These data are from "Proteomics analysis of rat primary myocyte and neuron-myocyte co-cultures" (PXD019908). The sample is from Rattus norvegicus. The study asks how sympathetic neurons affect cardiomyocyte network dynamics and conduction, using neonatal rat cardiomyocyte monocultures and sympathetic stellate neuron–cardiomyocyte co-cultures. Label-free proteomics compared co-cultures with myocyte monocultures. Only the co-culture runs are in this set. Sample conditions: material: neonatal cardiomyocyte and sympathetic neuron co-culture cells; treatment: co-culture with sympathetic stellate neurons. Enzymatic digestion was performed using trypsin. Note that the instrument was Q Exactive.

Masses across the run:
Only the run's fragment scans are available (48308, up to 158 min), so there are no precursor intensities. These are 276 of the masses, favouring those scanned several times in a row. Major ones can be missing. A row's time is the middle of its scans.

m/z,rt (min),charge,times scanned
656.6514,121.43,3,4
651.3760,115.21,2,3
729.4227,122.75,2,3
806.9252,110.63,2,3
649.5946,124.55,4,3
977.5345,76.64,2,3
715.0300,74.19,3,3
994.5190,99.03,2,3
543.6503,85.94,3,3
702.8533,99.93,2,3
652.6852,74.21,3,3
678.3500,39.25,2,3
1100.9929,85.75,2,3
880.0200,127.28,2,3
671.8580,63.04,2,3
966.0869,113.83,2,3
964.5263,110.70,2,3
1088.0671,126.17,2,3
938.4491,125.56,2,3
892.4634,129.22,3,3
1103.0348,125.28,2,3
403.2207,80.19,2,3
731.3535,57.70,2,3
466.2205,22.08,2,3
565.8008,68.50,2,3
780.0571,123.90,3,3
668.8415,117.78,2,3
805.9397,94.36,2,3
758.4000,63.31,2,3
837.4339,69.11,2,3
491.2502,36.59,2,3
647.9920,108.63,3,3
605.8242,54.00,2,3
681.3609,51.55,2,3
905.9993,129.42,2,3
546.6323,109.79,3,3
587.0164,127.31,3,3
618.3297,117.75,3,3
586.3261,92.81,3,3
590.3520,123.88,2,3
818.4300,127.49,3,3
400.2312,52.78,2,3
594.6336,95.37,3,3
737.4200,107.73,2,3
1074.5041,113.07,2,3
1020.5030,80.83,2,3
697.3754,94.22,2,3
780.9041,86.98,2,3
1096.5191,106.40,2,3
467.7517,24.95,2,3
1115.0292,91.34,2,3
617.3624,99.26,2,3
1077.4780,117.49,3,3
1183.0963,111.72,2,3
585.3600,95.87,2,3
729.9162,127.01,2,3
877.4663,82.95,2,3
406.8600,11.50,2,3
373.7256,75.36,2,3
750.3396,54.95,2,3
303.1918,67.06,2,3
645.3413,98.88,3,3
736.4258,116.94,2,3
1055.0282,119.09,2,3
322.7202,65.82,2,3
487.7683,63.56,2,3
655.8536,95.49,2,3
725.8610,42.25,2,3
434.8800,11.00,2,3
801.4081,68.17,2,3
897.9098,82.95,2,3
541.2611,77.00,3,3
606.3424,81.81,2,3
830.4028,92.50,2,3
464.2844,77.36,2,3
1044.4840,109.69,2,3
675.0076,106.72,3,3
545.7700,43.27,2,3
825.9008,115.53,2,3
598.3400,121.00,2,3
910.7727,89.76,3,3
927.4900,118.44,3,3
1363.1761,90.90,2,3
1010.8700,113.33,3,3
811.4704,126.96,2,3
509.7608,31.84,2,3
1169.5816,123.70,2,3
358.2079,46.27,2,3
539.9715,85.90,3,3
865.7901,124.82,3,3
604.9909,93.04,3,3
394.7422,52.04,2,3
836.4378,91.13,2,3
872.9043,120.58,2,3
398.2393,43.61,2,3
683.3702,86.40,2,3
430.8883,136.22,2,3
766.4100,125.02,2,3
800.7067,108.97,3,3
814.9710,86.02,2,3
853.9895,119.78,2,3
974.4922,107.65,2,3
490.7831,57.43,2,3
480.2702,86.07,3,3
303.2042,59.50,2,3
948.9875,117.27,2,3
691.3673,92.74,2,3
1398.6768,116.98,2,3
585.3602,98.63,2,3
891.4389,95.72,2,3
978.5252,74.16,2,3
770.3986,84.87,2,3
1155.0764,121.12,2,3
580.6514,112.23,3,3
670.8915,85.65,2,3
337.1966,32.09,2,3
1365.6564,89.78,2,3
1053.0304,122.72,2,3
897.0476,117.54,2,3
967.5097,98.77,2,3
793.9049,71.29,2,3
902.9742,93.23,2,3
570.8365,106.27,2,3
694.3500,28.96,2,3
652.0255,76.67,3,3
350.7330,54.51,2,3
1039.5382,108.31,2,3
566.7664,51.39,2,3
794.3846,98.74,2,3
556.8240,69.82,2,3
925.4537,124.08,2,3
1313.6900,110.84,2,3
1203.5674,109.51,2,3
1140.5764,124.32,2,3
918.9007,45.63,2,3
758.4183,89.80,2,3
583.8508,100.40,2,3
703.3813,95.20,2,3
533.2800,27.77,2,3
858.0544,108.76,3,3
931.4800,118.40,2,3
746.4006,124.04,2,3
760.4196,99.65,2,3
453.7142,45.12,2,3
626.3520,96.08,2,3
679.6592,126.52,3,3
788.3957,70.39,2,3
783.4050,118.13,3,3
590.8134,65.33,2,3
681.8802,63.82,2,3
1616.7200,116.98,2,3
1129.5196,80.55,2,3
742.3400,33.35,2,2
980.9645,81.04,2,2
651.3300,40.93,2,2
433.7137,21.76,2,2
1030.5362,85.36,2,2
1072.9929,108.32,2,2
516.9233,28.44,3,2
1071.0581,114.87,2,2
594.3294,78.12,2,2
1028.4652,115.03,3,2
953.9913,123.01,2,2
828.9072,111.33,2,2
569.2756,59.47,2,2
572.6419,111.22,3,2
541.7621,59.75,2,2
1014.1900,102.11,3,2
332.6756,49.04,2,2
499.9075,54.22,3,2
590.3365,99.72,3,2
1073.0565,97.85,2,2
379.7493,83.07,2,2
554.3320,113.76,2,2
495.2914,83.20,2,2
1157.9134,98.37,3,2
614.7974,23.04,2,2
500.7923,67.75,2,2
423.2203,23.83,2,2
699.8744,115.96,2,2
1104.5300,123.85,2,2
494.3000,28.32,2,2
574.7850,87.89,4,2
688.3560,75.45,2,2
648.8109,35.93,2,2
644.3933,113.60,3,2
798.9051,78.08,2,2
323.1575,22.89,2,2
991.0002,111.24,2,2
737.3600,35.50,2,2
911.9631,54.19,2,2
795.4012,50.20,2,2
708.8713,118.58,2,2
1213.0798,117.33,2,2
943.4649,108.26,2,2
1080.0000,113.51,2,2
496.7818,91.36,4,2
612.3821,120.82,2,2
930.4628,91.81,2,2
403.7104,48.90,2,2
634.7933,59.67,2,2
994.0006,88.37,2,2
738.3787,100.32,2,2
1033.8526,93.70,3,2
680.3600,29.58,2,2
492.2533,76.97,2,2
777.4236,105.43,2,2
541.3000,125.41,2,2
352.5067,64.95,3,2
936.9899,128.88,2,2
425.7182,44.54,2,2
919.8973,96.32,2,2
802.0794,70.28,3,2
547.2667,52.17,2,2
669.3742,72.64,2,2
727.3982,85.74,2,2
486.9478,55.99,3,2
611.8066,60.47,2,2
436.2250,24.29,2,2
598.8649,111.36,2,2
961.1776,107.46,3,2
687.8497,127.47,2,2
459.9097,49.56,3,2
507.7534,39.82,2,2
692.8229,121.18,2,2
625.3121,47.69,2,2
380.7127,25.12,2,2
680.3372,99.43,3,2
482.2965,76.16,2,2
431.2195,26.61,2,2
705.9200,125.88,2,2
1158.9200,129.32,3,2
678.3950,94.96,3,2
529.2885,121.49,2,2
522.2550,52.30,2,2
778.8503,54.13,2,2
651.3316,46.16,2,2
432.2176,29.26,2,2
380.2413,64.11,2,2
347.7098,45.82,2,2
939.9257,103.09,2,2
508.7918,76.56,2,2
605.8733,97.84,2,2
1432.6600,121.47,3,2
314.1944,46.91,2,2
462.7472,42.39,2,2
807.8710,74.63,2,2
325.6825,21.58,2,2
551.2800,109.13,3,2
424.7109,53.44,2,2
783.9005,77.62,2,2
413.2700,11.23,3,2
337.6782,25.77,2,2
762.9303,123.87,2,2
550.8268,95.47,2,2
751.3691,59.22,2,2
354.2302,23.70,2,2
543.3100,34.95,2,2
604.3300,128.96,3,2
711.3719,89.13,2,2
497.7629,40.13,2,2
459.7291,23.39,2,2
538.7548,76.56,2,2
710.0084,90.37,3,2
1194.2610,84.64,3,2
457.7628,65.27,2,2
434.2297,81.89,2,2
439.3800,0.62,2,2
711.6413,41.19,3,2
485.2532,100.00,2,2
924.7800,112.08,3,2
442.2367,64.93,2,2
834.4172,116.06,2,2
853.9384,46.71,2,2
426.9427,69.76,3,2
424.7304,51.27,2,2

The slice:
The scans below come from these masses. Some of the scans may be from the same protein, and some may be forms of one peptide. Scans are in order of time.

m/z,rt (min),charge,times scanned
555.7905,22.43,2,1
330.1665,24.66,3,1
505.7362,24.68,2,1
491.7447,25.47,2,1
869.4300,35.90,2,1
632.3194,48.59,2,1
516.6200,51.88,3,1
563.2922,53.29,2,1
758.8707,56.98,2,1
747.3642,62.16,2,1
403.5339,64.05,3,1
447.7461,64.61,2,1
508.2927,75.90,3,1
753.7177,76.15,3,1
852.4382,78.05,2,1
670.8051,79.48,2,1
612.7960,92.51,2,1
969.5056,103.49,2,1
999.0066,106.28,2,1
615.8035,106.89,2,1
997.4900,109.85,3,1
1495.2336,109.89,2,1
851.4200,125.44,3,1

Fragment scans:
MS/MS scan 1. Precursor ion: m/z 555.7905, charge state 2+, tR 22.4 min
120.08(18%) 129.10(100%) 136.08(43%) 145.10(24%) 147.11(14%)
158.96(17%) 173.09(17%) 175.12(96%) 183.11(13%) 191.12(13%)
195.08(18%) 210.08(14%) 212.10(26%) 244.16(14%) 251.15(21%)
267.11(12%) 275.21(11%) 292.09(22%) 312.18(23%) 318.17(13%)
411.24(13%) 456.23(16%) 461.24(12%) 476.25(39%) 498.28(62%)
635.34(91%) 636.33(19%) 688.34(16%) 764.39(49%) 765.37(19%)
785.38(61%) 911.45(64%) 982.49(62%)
Rank 1: KAFEHSVHR [near certain]
From: 5'-nucleotidase (Nt5e, P21588)
Marked peaks: 120.08 [imm F]; 175.12 [y1]; 183.11 [b2-NH3]; 267.11 [int EH]; 312.18 [y2]; 318.17 [y5++]; 411.24 [y3]; 456.23 [y7++]; 476.25 [b4]; 498.28 [y4]; 635.34 [y5]; 764.39 [y6]; 911.45 [y7]; 982.49 [y8]

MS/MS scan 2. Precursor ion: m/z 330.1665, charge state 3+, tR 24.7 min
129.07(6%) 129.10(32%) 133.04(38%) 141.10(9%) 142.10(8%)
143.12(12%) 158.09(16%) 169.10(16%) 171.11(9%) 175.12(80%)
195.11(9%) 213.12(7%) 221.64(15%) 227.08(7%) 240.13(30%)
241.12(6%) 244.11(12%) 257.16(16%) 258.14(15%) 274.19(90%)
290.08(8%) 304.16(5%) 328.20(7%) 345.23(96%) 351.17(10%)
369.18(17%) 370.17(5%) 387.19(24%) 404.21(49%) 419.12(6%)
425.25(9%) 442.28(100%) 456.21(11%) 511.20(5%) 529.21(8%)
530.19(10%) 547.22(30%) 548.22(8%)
Rank 1: KEEC(cam)PAVR [near certain]
From: Protein disulfide-isomerase (P4hb, P04785)
Marked peaks: 133.04 [imm C(cam)]; 141.10 [int PA-CO]; 143.12 [int AV-CO]; 158.09 [y1-NH3]; 169.10 [int PA]; 171.11 [int AV]; 175.12 [y1]; 221.64 [y4++]; 240.13 [b2-H2O]; 241.12 [b2-NH3]; 257.16 [y2-NH3]; 258.14 [b2]; 274.19 [y2]; 290.08 [int EC(cam)]; 328.20 [y3-NH3]; 345.23 [y3]; 369.18 [b3-H2O]; 370.17 [b3-NH3]; 387.19 [b3]; 419.12 [int EEC(cam)]; 425.25 [y4-NH3]; 442.28 [y4]; 529.21 [b4-H2O]; 530.19 [b4-NH3]; 547.22 [b4]

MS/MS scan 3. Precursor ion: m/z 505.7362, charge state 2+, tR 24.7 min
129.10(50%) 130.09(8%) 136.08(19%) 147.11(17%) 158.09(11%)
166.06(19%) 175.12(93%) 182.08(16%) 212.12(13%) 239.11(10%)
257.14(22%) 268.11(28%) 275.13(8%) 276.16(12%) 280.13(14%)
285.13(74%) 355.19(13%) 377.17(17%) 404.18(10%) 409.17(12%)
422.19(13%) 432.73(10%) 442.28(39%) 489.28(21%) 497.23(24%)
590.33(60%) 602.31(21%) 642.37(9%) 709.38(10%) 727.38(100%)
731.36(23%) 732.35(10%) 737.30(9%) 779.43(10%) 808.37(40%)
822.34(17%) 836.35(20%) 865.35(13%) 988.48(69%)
Relative to scan 2, this peptide measures about 21.98 Da heavier. Recurring here: that scan's y1 and y4. Shifted by that mass: that scan's b2 to 280.13, b3 to 409.17.
Rank 1: KEEC(cam)PAVR, carrying a sodium ion in place of a proton (+21.982 Da) at an undetermined site [very likely]
From: Protein disulfide-isomerase (P4hb, P04785)
Marked peaks: 158.09 [y1-NH3]; 175.12 [y1]; 280.13 [b2]; 409.17 [b3]; 442.28 [y4]; 497.23 [prec-NH3++]; 602.31 [y5]; 731.36 [y6]; 737.30 [b6]; 808.37 [a7]; 836.35 [b7]; 865.35 [y7-NH3]

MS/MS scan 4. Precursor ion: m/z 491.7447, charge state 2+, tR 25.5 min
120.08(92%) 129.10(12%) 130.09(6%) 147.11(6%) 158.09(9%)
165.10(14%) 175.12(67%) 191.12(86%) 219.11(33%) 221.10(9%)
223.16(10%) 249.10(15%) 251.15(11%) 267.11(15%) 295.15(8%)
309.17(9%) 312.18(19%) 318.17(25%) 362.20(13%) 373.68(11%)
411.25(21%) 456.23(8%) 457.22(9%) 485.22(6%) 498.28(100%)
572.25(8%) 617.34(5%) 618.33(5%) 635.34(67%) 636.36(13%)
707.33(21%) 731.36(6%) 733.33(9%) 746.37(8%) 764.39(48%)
Against scan 1, this peptide measures about 128.09 Da lighter. Shared peaks include that scan's y1, y2, y3, y4, y5, y5++, y6 and y7++.
Rank 1: AFEHSVHR [near certain]
From: 5'-nucleotidase (Nt5e, P21588)
Marked peaks: 120.08 [imm F]; 158.09 [y1-NH3]; 175.12 [y1]; 191.12 [a2]; 219.11 [b2]; 249.10 [int EH-H2O]; 267.11 [int EH]; 295.15 [y2-NH3]; 309.17 [y5-H2O++]; 312.18 [y2]; 318.17 [y5++]; 373.68 [y6-H2O++]; 411.25 [y3]; 456.23 [y7++]; 485.22 [b4]; 498.28 [y4]; 572.25 [b5]; 617.34 [y5-H2O]; 635.34 [y5]; 746.37 [y6-H2O]; 764.39 [y6]

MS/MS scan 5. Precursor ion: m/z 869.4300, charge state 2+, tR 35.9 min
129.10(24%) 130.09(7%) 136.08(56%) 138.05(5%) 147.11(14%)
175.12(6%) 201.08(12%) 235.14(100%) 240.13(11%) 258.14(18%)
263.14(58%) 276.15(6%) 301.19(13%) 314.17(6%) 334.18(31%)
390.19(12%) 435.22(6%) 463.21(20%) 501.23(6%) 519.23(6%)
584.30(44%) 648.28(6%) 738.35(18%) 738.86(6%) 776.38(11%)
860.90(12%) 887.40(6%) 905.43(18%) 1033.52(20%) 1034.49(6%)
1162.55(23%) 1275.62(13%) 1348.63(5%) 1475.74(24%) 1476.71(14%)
Rank 1: YVAEIEKEKEENEK [near certain]
From: Proteasome subunit alpha type-7 (Psma7, P48004)
Marked peaks: 129.10 [y1-H2O]; 130.09 [y1-NH3]; 136.08 [imm Y]; 147.11 [y1]; 201.08 [int AE]; 235.14 [a2]; 258.14 [y2-H2O]; 263.14 [b2]; 276.15 [y2]; 314.17 [int AEI]; 334.18 [b3]; 390.19 [y3]; 463.21 [b4]; 501.23 [y4-H2O]; 519.23 [y4]; 648.28 [y5]; 738.35 [y12++]; 776.38 [y6]; 860.90 [prec-NH3++]; 887.40 [y7-H2O]; 905.43 [y7]; 1033.52 [y8]; 1162.55 [y9]; 1275.62 [y10]; 1348.63 [b11]; 1475.74 [y12]

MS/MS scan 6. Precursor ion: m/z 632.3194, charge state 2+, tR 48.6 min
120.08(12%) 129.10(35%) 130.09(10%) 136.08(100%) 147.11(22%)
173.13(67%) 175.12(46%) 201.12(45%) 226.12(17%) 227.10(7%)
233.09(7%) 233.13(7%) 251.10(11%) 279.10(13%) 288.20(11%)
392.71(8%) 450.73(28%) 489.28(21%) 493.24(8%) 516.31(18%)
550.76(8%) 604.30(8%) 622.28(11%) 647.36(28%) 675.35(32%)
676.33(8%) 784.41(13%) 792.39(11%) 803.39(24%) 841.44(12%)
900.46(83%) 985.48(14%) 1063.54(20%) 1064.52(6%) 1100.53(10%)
Rank 1: TVYPQADSNLR [near certain]
From: Nuclear pore complex protein Nup133 (Nup133, D3Z8B2)
Marked peaks: 136.08 [imm Y]; 173.13 [a2]; 175.12 [y1]; 201.12 [b2]; 226.12 [int PQ]; 288.20 [y2]; 450.73 [y8++]; 489.28 [y4]; 604.30 [y5]; 675.35 [y6]; 803.39 [y7]; 900.46 [y8]; 1063.54 [y9]

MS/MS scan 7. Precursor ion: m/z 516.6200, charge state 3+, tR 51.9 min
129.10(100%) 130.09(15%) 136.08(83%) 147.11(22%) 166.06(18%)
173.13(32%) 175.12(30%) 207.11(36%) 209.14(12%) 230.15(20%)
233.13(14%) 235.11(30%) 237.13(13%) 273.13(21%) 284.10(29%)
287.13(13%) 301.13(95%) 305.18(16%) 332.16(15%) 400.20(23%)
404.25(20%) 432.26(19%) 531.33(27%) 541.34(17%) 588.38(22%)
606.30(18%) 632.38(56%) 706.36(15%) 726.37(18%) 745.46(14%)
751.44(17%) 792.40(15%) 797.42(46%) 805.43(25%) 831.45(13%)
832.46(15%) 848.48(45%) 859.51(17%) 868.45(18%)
Rank 1: YHVATKPYAIVGTK [near certain]
From: NADH dehydrogenase [ubiquinone] 1 beta subcomplex subunit 6 (Ndufb6, A6IIR1)
Marked peaks: 129.10 [y1-H2O]; 130.09 [y1-NH3]; 136.08 [imm Y]; 147.11 [y1]; 207.11 [int YA-CO]; 209.14 [int HV-CO]; 230.15 [y2-H2O]; 235.11 [int YA]; 237.13 [int HV]; 273.13 [a2]; 301.13 [b2]; 305.18 [y3]; 332.16 [int PYA]; 400.20 [b3]; 404.25 [y4]; 588.38 [y6]; 751.44 [y7]; 797.42 [b7]; 831.45 [y8-NH3]; 848.48 [y8]

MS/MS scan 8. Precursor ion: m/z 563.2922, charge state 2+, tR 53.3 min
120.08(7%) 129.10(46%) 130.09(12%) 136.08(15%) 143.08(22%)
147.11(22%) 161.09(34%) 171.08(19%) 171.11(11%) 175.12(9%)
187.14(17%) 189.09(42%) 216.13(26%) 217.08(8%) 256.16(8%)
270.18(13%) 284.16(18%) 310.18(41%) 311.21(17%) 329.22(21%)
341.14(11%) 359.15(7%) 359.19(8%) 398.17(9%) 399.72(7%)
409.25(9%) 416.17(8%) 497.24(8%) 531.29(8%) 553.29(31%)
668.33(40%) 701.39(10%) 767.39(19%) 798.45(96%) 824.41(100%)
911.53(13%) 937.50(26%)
Rank 1: STIGVDGSVYK [near certain]
From: Hexokinase-2 (Hk2, P27881)
Marked peaks: 129.10 [y1-H2O]; 130.09 [y1-NH3]; 136.08 [imm Y]; 147.11 [y1]; 161.09 [a2]; 171.08 [b2-H2O]; 171.11 [int IG]; 189.09 [b2]; 270.18 [int IGV]; 284.16 [b3-H2O]; 310.18 [y2]; 359.15 [int VDGS]; 359.19 [b4]; 409.25 [y3]; 553.29 [y5]; 668.33 [y6]; 767.39 [y7]; 824.41 [y8]; 937.50 [y9]

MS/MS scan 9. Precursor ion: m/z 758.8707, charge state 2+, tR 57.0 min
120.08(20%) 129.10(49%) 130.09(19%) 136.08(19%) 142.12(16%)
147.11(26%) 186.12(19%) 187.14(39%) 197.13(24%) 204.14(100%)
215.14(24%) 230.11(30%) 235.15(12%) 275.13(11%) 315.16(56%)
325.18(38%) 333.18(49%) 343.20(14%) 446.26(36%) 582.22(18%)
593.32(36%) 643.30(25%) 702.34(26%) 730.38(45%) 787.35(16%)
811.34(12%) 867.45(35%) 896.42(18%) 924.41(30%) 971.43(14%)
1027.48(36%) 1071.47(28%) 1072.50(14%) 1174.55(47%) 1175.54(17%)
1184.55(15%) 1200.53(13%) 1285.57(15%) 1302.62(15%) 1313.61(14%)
Rank 1: ITQFC(cam)HHFLEGK [near certain]
From: Protein disulfide-isomerase (P4hb, P04785)
Marked peaks: 120.08 [imm F]; 129.10 [y1-H2O]; 130.09 [y1-NH3]; 147.11 [y1]; 186.12 [y2-H2O]; 187.14 [a2]; 197.13 [b2-H2O]; 204.14 [y2]; 215.14 [b2]; 230.11 [int TQ]; 275.13 [int HH]; 315.16 [y3-H2O]; 325.18 [b3-H2O]; 333.18 [y3]; 343.20 [b3]; 446.26 [y4]; 582.22 [int FC(cam)HH]; 593.32 [y5]; 643.30 [y10-NH3++]; 702.34 [y11++]; 730.38 [y6]; 787.35 [b6]; 867.45 [y7]; 896.42 [a7]; 924.41 [b7]; 1027.48 [y8]; 1071.47 [b8]; 1174.55 [y9]; 1184.55 [b9]; 1285.57 [y10-NH3]; 1302.62 [y10]; 1313.61 [b10]

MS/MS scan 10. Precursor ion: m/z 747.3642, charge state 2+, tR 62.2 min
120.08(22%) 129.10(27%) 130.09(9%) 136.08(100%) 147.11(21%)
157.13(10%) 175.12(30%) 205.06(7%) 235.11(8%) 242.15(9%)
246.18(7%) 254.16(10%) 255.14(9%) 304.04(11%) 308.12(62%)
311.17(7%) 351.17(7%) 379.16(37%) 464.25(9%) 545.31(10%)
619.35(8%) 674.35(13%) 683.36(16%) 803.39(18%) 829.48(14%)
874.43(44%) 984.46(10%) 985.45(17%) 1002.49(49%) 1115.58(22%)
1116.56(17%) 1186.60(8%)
Rank 1: SGYAIQAEEEQLR [near certain]
From: Nuclear pore complex protein Nup54 (Nup54, P70582)
Marked peaks: 136.08 [imm Y]; 175.12 [y1]; 235.11 [int YA]; 242.15 [int IQ]; 308.12 [b3]; 351.17 [a4]; 379.16 [b4]; 545.31 [y4]; 674.35 [y5]; 803.39 [y6]; 874.43 [y7]; 984.46 [y8-H2O]; 985.45 [y8-NH3]; 1002.49 [y8]; 1115.58 [y9]; 1186.60 [y10]

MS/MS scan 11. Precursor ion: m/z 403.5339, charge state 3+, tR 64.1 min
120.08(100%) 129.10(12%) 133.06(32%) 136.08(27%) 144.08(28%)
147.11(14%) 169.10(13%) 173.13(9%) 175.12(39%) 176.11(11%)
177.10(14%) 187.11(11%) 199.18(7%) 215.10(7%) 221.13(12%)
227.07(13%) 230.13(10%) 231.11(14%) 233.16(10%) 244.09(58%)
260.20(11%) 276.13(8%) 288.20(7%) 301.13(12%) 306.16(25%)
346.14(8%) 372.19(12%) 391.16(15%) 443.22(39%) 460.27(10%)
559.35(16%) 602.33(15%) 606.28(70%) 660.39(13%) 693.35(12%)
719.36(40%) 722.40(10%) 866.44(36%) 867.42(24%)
Rank 1: VDQFLYHMR [near certain]
From: Hexokinase-2 (Hk2, P27881)
Marked peaks: 120.08 [imm F]; 136.08 [imm Y]; 175.12 [y1]; 187.11 [a2]; 215.10 [b2]; 244.09 [int DQ]; 276.13 [int QF]; 301.13 [int YH]; 306.16 [y2]; 391.16 [int DQF]; 443.22 [y3]; 606.28 [y4]; 719.36 [y5]; 866.44 [y6]

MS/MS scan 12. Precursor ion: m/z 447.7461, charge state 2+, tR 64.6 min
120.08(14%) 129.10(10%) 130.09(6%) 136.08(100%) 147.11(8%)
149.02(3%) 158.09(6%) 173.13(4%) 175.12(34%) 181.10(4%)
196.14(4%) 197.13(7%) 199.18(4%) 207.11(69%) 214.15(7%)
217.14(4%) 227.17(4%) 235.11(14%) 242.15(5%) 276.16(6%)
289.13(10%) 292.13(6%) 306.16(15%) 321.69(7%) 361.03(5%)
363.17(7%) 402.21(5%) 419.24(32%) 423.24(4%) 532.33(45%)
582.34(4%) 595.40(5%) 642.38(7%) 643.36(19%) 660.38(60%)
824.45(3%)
Rank 1: AYQILMR [near certain]
From: Hexokinase-2 (Hk2, P27881)
Marked peaks: 136.08 [imm Y]; 158.09 [y1-NH3]; 175.12 [y1]; 199.18 [int IL-CO]; 207.11 [a2]; 214.15 [int QI-CO]; 227.17 [int IL]; 235.11 [b2]; 242.15 [int QI]; 289.13 [y2-NH3]; 292.13 [int YQ]; 306.16 [y2]; 363.17 [b3]; 402.21 [y3-NH3]; 419.24 [y3]; 532.33 [y4]; 643.36 [y5-NH3]; 660.38 [y5]

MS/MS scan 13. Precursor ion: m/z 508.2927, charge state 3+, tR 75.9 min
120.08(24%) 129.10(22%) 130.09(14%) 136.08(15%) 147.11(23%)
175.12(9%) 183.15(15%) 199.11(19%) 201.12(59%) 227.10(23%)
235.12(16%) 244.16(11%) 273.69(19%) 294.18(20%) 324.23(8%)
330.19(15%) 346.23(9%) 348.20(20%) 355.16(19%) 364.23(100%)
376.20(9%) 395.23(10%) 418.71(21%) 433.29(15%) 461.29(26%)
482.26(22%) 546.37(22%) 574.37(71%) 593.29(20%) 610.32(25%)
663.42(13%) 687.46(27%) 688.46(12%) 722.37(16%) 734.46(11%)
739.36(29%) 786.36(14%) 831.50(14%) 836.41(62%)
Rank 1: LLHPIIPEQSTFK [near certain]
From: Protein SGT1 homolog (Sugt1, B0BN85)
Marked peaks: 120.08 [imm F]; 129.10 [y1-H2O]; 130.09 [y1-NH3]; 147.11 [y1]; 199.11 [int PE-CO]; 227.10 [int PE]; 235.12 [int HP]; 294.18 [y2]; 346.23 [b3-H2O]; 348.20 [int LHP]; 355.16 [int PEQ]; 364.23 [b3]; 395.23 [y3]; 418.71 [y7++]; 433.29 [a4]; 461.29 [b4]; 482.26 [y4]; 574.37 [b5]; 593.29 [y5-NH3]; 610.32 [y5]; 687.46 [b6]; 739.36 [y6]; 836.41 [y7]

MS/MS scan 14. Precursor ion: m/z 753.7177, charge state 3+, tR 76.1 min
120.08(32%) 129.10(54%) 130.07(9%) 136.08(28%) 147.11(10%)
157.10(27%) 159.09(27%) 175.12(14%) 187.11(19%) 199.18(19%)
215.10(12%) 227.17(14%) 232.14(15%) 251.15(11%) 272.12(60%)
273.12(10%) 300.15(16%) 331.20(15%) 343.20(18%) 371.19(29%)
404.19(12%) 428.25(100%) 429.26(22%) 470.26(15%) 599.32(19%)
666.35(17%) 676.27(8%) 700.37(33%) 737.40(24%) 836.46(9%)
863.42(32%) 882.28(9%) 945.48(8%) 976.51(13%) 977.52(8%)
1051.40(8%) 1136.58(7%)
Rank 1: GVDVVVGGHTNTFLYTGNPPSK [near certain]
From: 5'-nucleotidase (Nt5e, P21588)
Marked peaks: 120.08 [imm F]; 129.10 [a2]; 136.08 [imm Y]; 147.11 [y1]; 157.10 [b2]; 187.11 [int VD-CO]; 215.10 [int VD]; 272.12 [b3]; 331.20 [y3]; 343.20 [a4]; 371.19 [b4]; 428.25 [y4]; 470.26 [b5]; 599.32 [y6]; 700.37 [y7]; 863.42 [y8]; 976.51 [y9]; 1136.58 [b12]

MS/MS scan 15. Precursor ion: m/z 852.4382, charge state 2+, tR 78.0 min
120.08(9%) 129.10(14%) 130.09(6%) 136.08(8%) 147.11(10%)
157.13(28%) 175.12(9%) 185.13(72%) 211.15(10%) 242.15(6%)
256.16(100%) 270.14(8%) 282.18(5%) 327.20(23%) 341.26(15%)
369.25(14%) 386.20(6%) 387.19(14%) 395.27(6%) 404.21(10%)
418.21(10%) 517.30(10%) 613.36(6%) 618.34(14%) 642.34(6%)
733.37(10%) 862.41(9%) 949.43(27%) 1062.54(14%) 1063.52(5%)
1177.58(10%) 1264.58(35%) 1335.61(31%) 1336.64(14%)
Rank 1: LAALASDLSEDTLQEK [near certain]
From: Nuclear pore complex protein Nup133 (Nup133, D3Z8B2)
Marked peaks: 129.10 [y1-H2O]; 130.09 [y1-NH3]; 147.11 [y1]; 157.13 [a2]; 185.13 [b2]; 242.15 [int LQ]; 256.16 [b3]; 327.20 [int AALA]; 341.26 [a4]; 369.25 [b4]; 386.20 [y3-H2O]; 387.19 [y3-NH3]; 404.21 [y3]; 517.30 [y4]; 618.34 [y5]; 642.34 [b7]; 733.37 [y6]; 862.41 [y7]; 949.43 [y8]; 1062.54 [y9]; 1177.58 [y10]; 1264.58 [y11]; 1335.61 [y12]

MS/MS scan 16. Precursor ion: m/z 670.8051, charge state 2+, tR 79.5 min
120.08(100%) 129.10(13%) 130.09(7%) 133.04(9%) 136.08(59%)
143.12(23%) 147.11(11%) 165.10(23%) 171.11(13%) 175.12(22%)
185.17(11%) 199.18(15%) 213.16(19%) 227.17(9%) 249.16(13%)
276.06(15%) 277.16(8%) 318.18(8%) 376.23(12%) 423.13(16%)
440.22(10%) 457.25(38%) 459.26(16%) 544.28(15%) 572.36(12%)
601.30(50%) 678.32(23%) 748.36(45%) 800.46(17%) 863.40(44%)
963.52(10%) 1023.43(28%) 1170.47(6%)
Rank 1: GLFC(cam)DFGSPANR [near certain]
From: CCN family member 2 (Ccn2, Q9R1E9)
Marked peaks: 120.08 [imm F]; 133.04 [imm C(cam)]; 143.12 [a2]; 171.11 [b2]; 175.12 [y1]; 276.06 [int C(cam)D]; 318.18 [b3]; 423.13 [int FC(cam)D]; 440.22 [y4-NH3]; 457.25 [y4]; 544.28 [y5]; 601.30 [y6]; 748.36 [y7]; 863.40 [y8]; 1023.43 [y9]

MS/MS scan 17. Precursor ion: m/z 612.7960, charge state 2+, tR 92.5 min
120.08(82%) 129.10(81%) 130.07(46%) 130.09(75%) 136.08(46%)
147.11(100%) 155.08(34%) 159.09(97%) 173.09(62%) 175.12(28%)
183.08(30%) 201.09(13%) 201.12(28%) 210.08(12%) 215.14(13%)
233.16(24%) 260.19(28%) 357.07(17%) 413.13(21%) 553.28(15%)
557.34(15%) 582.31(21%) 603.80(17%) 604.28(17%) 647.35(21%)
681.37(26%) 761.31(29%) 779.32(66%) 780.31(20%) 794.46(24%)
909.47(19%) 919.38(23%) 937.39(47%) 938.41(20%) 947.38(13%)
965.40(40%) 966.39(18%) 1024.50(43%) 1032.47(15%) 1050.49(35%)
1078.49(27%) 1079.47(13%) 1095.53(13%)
Rank 1: unassigned

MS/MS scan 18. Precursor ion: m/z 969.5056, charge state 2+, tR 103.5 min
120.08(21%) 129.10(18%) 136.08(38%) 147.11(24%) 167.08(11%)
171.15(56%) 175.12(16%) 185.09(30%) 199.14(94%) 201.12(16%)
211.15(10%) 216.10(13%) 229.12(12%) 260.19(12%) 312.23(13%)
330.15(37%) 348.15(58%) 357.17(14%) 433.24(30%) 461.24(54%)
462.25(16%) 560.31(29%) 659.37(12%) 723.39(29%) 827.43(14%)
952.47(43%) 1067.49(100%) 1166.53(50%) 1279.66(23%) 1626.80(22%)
Rank 1: VVLPSYLVN(deam)GGDGFQMIK [near certain]
From: 5'-nucleotidase (Nt5e, P21588)
Marked peaks: 120.08 [imm F]; 129.10 [y1-H2O]; 136.08 [imm Y]; 147.11 [y1]; 167.08 [int PS-H2O]; 171.15 [a2]; 185.09 [int PS]; 199.14 [b2]; 211.15 [int LP]; 260.19 [y2]; 312.23 [b3]; 461.24 [int LPSY]; 560.31 [int PSYLV]; 659.37 [b6]; 723.39 [y6]; 952.47 [y9]; 1067.49 [y10]; 1166.53 [y11]; 1279.66 [y12]; 1626.80 [y15]

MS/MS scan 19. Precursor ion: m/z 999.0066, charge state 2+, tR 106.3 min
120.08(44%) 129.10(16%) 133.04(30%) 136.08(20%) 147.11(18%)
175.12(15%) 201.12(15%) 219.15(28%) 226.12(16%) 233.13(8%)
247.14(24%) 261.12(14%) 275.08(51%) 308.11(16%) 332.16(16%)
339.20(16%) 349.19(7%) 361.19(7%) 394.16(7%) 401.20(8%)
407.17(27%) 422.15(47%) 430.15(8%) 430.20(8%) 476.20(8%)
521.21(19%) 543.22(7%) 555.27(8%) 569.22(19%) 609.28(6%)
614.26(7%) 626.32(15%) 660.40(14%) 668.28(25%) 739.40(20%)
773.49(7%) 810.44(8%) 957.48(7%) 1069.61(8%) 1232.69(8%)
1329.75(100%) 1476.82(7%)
Rank 1: VFC(cam)NFPYAPQLSEALIK [very likely]
From: Ubiquitin conjugation factor E4 A (Ube4a, Q6P7A2)
Marked peaks: 120.08 [imm F]; 129.10 [y1-H2O]; 133.04 [imm C(cam)]; 136.08 [imm Y]; 147.11 [y1]; 201.12 [int LS]; 219.15 [a2]; 226.12 [int PQ]; 247.14 [b2]; 261.12 [int PY]; 308.11 [int FC(cam)]; 332.16 [int PYA]; 339.20 [int PQL]; 407.17 [b3]; 422.15 [int FC(cam)N]; 521.21 [b4]; 555.27 [int PQLSE]; 660.40 [y6]; 668.28 [b5]; 773.49 [y7]; 1069.61 [y10]; 1232.69 [y11]; 1329.75 [y12]; 1476.82 [y13]

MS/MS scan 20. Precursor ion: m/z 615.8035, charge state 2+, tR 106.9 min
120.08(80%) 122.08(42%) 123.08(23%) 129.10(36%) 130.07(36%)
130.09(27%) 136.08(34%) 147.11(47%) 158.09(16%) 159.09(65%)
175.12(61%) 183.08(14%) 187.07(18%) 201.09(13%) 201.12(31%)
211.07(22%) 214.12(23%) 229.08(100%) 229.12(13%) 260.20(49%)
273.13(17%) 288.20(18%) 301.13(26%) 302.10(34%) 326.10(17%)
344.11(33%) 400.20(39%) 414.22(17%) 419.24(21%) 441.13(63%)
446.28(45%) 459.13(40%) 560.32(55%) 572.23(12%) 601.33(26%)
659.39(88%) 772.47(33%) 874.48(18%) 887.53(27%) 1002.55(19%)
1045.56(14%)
Rank 1: (fo)-EADDIVNWLK [likely]
From: Protein disulfide-isomerase (P4hb, P04785), if the peptide is right
Marked peaks: 129.10 [y1-H2O]; 130.09 [y1-NH3]; 147.11 [y1]; 159.09 [imm W]; 187.07 [int AD]; 201.09 [a2]; 201.12 [int DI-CO]; 211.07 [b2-H2O]; 214.12 [int VN]; 229.08 [b2]; 229.12 [int DI]; 260.20 [y2]; 273.13 [int NW-CO]; 301.13 [int NW]; 302.10 [int ADD]; 326.10 [b3-H2O]; 344.11 [b3]; 414.22 [int NWL]; 441.13 [b4-H2O]; 446.28 [y3]; 459.13 [b4]; 560.32 [y4]; 572.23 [b5]; 659.39 [y5]; 772.47 [y6]

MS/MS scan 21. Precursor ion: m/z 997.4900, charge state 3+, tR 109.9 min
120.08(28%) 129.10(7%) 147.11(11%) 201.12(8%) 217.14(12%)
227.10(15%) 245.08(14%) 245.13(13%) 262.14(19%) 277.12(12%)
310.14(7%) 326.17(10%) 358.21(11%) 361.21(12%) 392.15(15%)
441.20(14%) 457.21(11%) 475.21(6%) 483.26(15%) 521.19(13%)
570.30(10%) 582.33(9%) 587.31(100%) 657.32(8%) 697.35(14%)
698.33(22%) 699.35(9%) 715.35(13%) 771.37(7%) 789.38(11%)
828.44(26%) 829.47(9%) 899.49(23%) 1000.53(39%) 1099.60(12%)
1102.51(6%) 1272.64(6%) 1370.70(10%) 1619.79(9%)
Rank 1: ETPFLSNPGTNLVFEDEVTALQPEVDK as its M+1 isotope [likely] / ETPFLSNPGTN(deam)LVFEDEVTALQPEVDK [long shot]
Deamidation and a 13C precursor both add about 1 Da.
From: 5'-nucleotidase (Nt5e, P21588)
Marked peaks for the leading candidate: 120.08 [imm F]; 129.10 [y1-H2O]; 147.11 [y1]; 201.12 [int LS]; 217.14 [int PF-CO]; 227.10 [int PE]; 245.08 [int ED]; 245.13 [int PF]; 262.14 [y2]; 310.14 [b3-H2O]; 326.17 [int PEV]; 358.21 [int PFL]; 361.21 [y3]; 392.15 [int FED]; 441.20 [int PEVD]; 457.21 [b4-H2O]; 475.21 [b4]; 483.26 [int PGTNL]; 521.19 [int FEDE]; 570.30 [b5-H2O]; 582.33 [int PGTNLV]; 587.31 [y5]; 657.32 [b6-H2O]; 697.35 [y6-H2O]; 698.33 [y6-NH3]; 715.35 [y6]; 771.37 [b7-H2O]; 789.38 [b7]; 828.44 [y7]; 899.49 [y8]; 1000.53 [y9]; 1099.60 [y10]; 1370.70 [b13]; 1619.79 [y14]

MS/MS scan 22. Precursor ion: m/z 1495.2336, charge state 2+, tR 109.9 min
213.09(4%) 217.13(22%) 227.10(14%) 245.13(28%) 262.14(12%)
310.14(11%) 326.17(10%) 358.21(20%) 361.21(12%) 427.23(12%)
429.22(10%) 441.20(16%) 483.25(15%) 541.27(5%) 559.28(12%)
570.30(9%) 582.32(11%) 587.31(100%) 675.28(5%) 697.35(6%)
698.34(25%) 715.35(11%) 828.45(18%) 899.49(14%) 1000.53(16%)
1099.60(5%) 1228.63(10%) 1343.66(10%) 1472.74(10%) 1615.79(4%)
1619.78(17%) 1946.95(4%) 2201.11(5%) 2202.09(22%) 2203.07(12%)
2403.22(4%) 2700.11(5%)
Rank 1: ETPFLSNPGTNLVFEDEVTALQPEVDK [near certain]
From: 5'-nucleotidase (Nt5e, P21588)
Marked peaks: 213.09 [b2-H2O]; 217.13 [int PF-CO]; 227.10 [int PE]; 245.13 [int PF]; 262.14 [y2]; 310.14 [b3-H2O]; 326.17 [int PEV]; 358.21 [int PFL]; 361.21 [y3]; 483.25 [int PGTNL]; 570.30 [b5-H2O]; 587.31 [y5]; 697.35 [y6-H2O]; 698.34 [y6-NH3]; 715.35 [y6]; 828.45 [y7]; 899.49 [y8]; 1000.53 [y9]; 1099.60 [y10]; 1228.63 [y11]; 1343.66 [y12]; 1472.74 [y13]; 1619.78 [y14]; 2201.11 [y20]

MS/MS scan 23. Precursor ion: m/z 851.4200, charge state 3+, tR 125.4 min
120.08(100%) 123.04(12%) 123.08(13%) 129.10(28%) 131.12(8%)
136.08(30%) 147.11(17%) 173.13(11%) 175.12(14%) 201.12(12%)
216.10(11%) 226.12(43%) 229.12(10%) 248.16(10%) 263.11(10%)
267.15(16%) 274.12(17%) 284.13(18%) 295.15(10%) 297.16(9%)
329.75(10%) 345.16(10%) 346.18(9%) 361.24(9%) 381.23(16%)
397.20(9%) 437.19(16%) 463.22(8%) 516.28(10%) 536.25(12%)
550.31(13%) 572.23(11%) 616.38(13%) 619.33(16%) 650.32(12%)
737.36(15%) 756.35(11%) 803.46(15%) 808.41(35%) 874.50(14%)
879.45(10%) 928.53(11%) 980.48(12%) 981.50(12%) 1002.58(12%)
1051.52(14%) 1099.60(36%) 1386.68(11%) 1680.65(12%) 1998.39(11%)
Rank 1: FFQSFPDALIDGDPQAALEELTK [very likely]
From: Protein SGT1 homolog (Sugt1, B0BN85)
Marked peaks: 120.08 [imm F]; 129.10 [y1-H2O]; 147.11 [y1]; 248.16 [y2]; 267.15 [a2]; 284.13 [int PDA]; 295.15 [b2]; 297.16 [int PQA]; 361.24 [y3]; 550.31 [y10++]; 619.33 [y5]; 803.46 [y7]; 874.50 [y8]; 1099.60 [y10]; 1386.68 [y13]

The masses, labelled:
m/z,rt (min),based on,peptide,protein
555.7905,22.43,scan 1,KAFEHSVHR,Nt5e
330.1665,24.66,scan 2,KEEC(cam)PAVR,P4hb
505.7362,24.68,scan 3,"KEEC(cam)PAVR, carrying a sodium ion in place of a proton (+21.982 Da) at an undetermined site",P4hb
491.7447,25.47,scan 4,AFEHSVHR,Nt5e
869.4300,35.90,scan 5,YVAEIEKEKEENEK,Psma7
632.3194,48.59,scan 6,TVYPQADSNLR,Nup133
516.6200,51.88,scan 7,YHVATKPYAIVGTK,Ndufb6
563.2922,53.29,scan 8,STIGVDGSVYK,Hk2
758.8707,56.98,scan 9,ITQFC(cam)HHFLEGK,P4hb
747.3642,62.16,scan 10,SGYAIQAEEEQLR,Nup54
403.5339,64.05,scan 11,VDQFLYHMR,Hk2
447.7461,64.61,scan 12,AYQILMR,Hk2
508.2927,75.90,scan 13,LLHPIIPEQSTFK,Sugt1
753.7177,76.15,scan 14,GVDVVVGGHTNTFLYTGNPPSK,Nt5e
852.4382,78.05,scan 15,LAALASDLSEDTLQEK,Nup133
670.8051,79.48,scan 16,GLFC(cam)DFGSPANR,Ccn2
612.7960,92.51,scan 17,unknown,-
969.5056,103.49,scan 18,VVLPSYLVN(deam)GGDGFQMIK,Nt5e
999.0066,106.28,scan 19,VFC(cam)NFPYAPQLSEALIK,Ube4a
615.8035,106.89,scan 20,(fo)-EADDIVNWLK (uncertain),"P4hb, if the peptide is right"
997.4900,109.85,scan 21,ETPFLSNPGTNLVFEDEVTALQPEVDK as its M+1 isotope (uncertain),Nt5e
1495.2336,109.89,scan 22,ETPFLSNPGTNLVFEDEVTALQPEVDK,Nt5e
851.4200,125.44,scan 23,FFQSFPDALIDGDPQAALEELTK,Sugt1

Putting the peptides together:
- Scans 1, 4, 14, 18, 21 and 22: 5 peptides of 5'-nucleotidase (Nt5e, P21588). These scans cover residues 182-208, 237-258, 435-443 and 497-514 of its 576 residues.
- Scans 2, 3 and 9: 2 peptides of Protein disulfide-isomerase (P4hb, P04785). These scans cover residues 311-318 and 341-352 of its 509 residues. Scan 20 may belong here too.
- Scans 6 and 15: 2 peptides of Nuclear pore complex protein Nup133 (Nup133, D3Z8B2). These scans cover residues 786-796 and 974-989 of its 1154 residues.
- Scans 8, 11 and 12: 3 peptides of Hexokinase-2 (Hk2, P27881). These scans cover residues 22-30, 352-358 and 408-418 of its 917 residues.
- Scans 13 and 23: 2 peptides of Protein SGT1 homolog (Sugt1, B0BN85). These scans cover residues 14-36 and 195-207 of its 336 residues.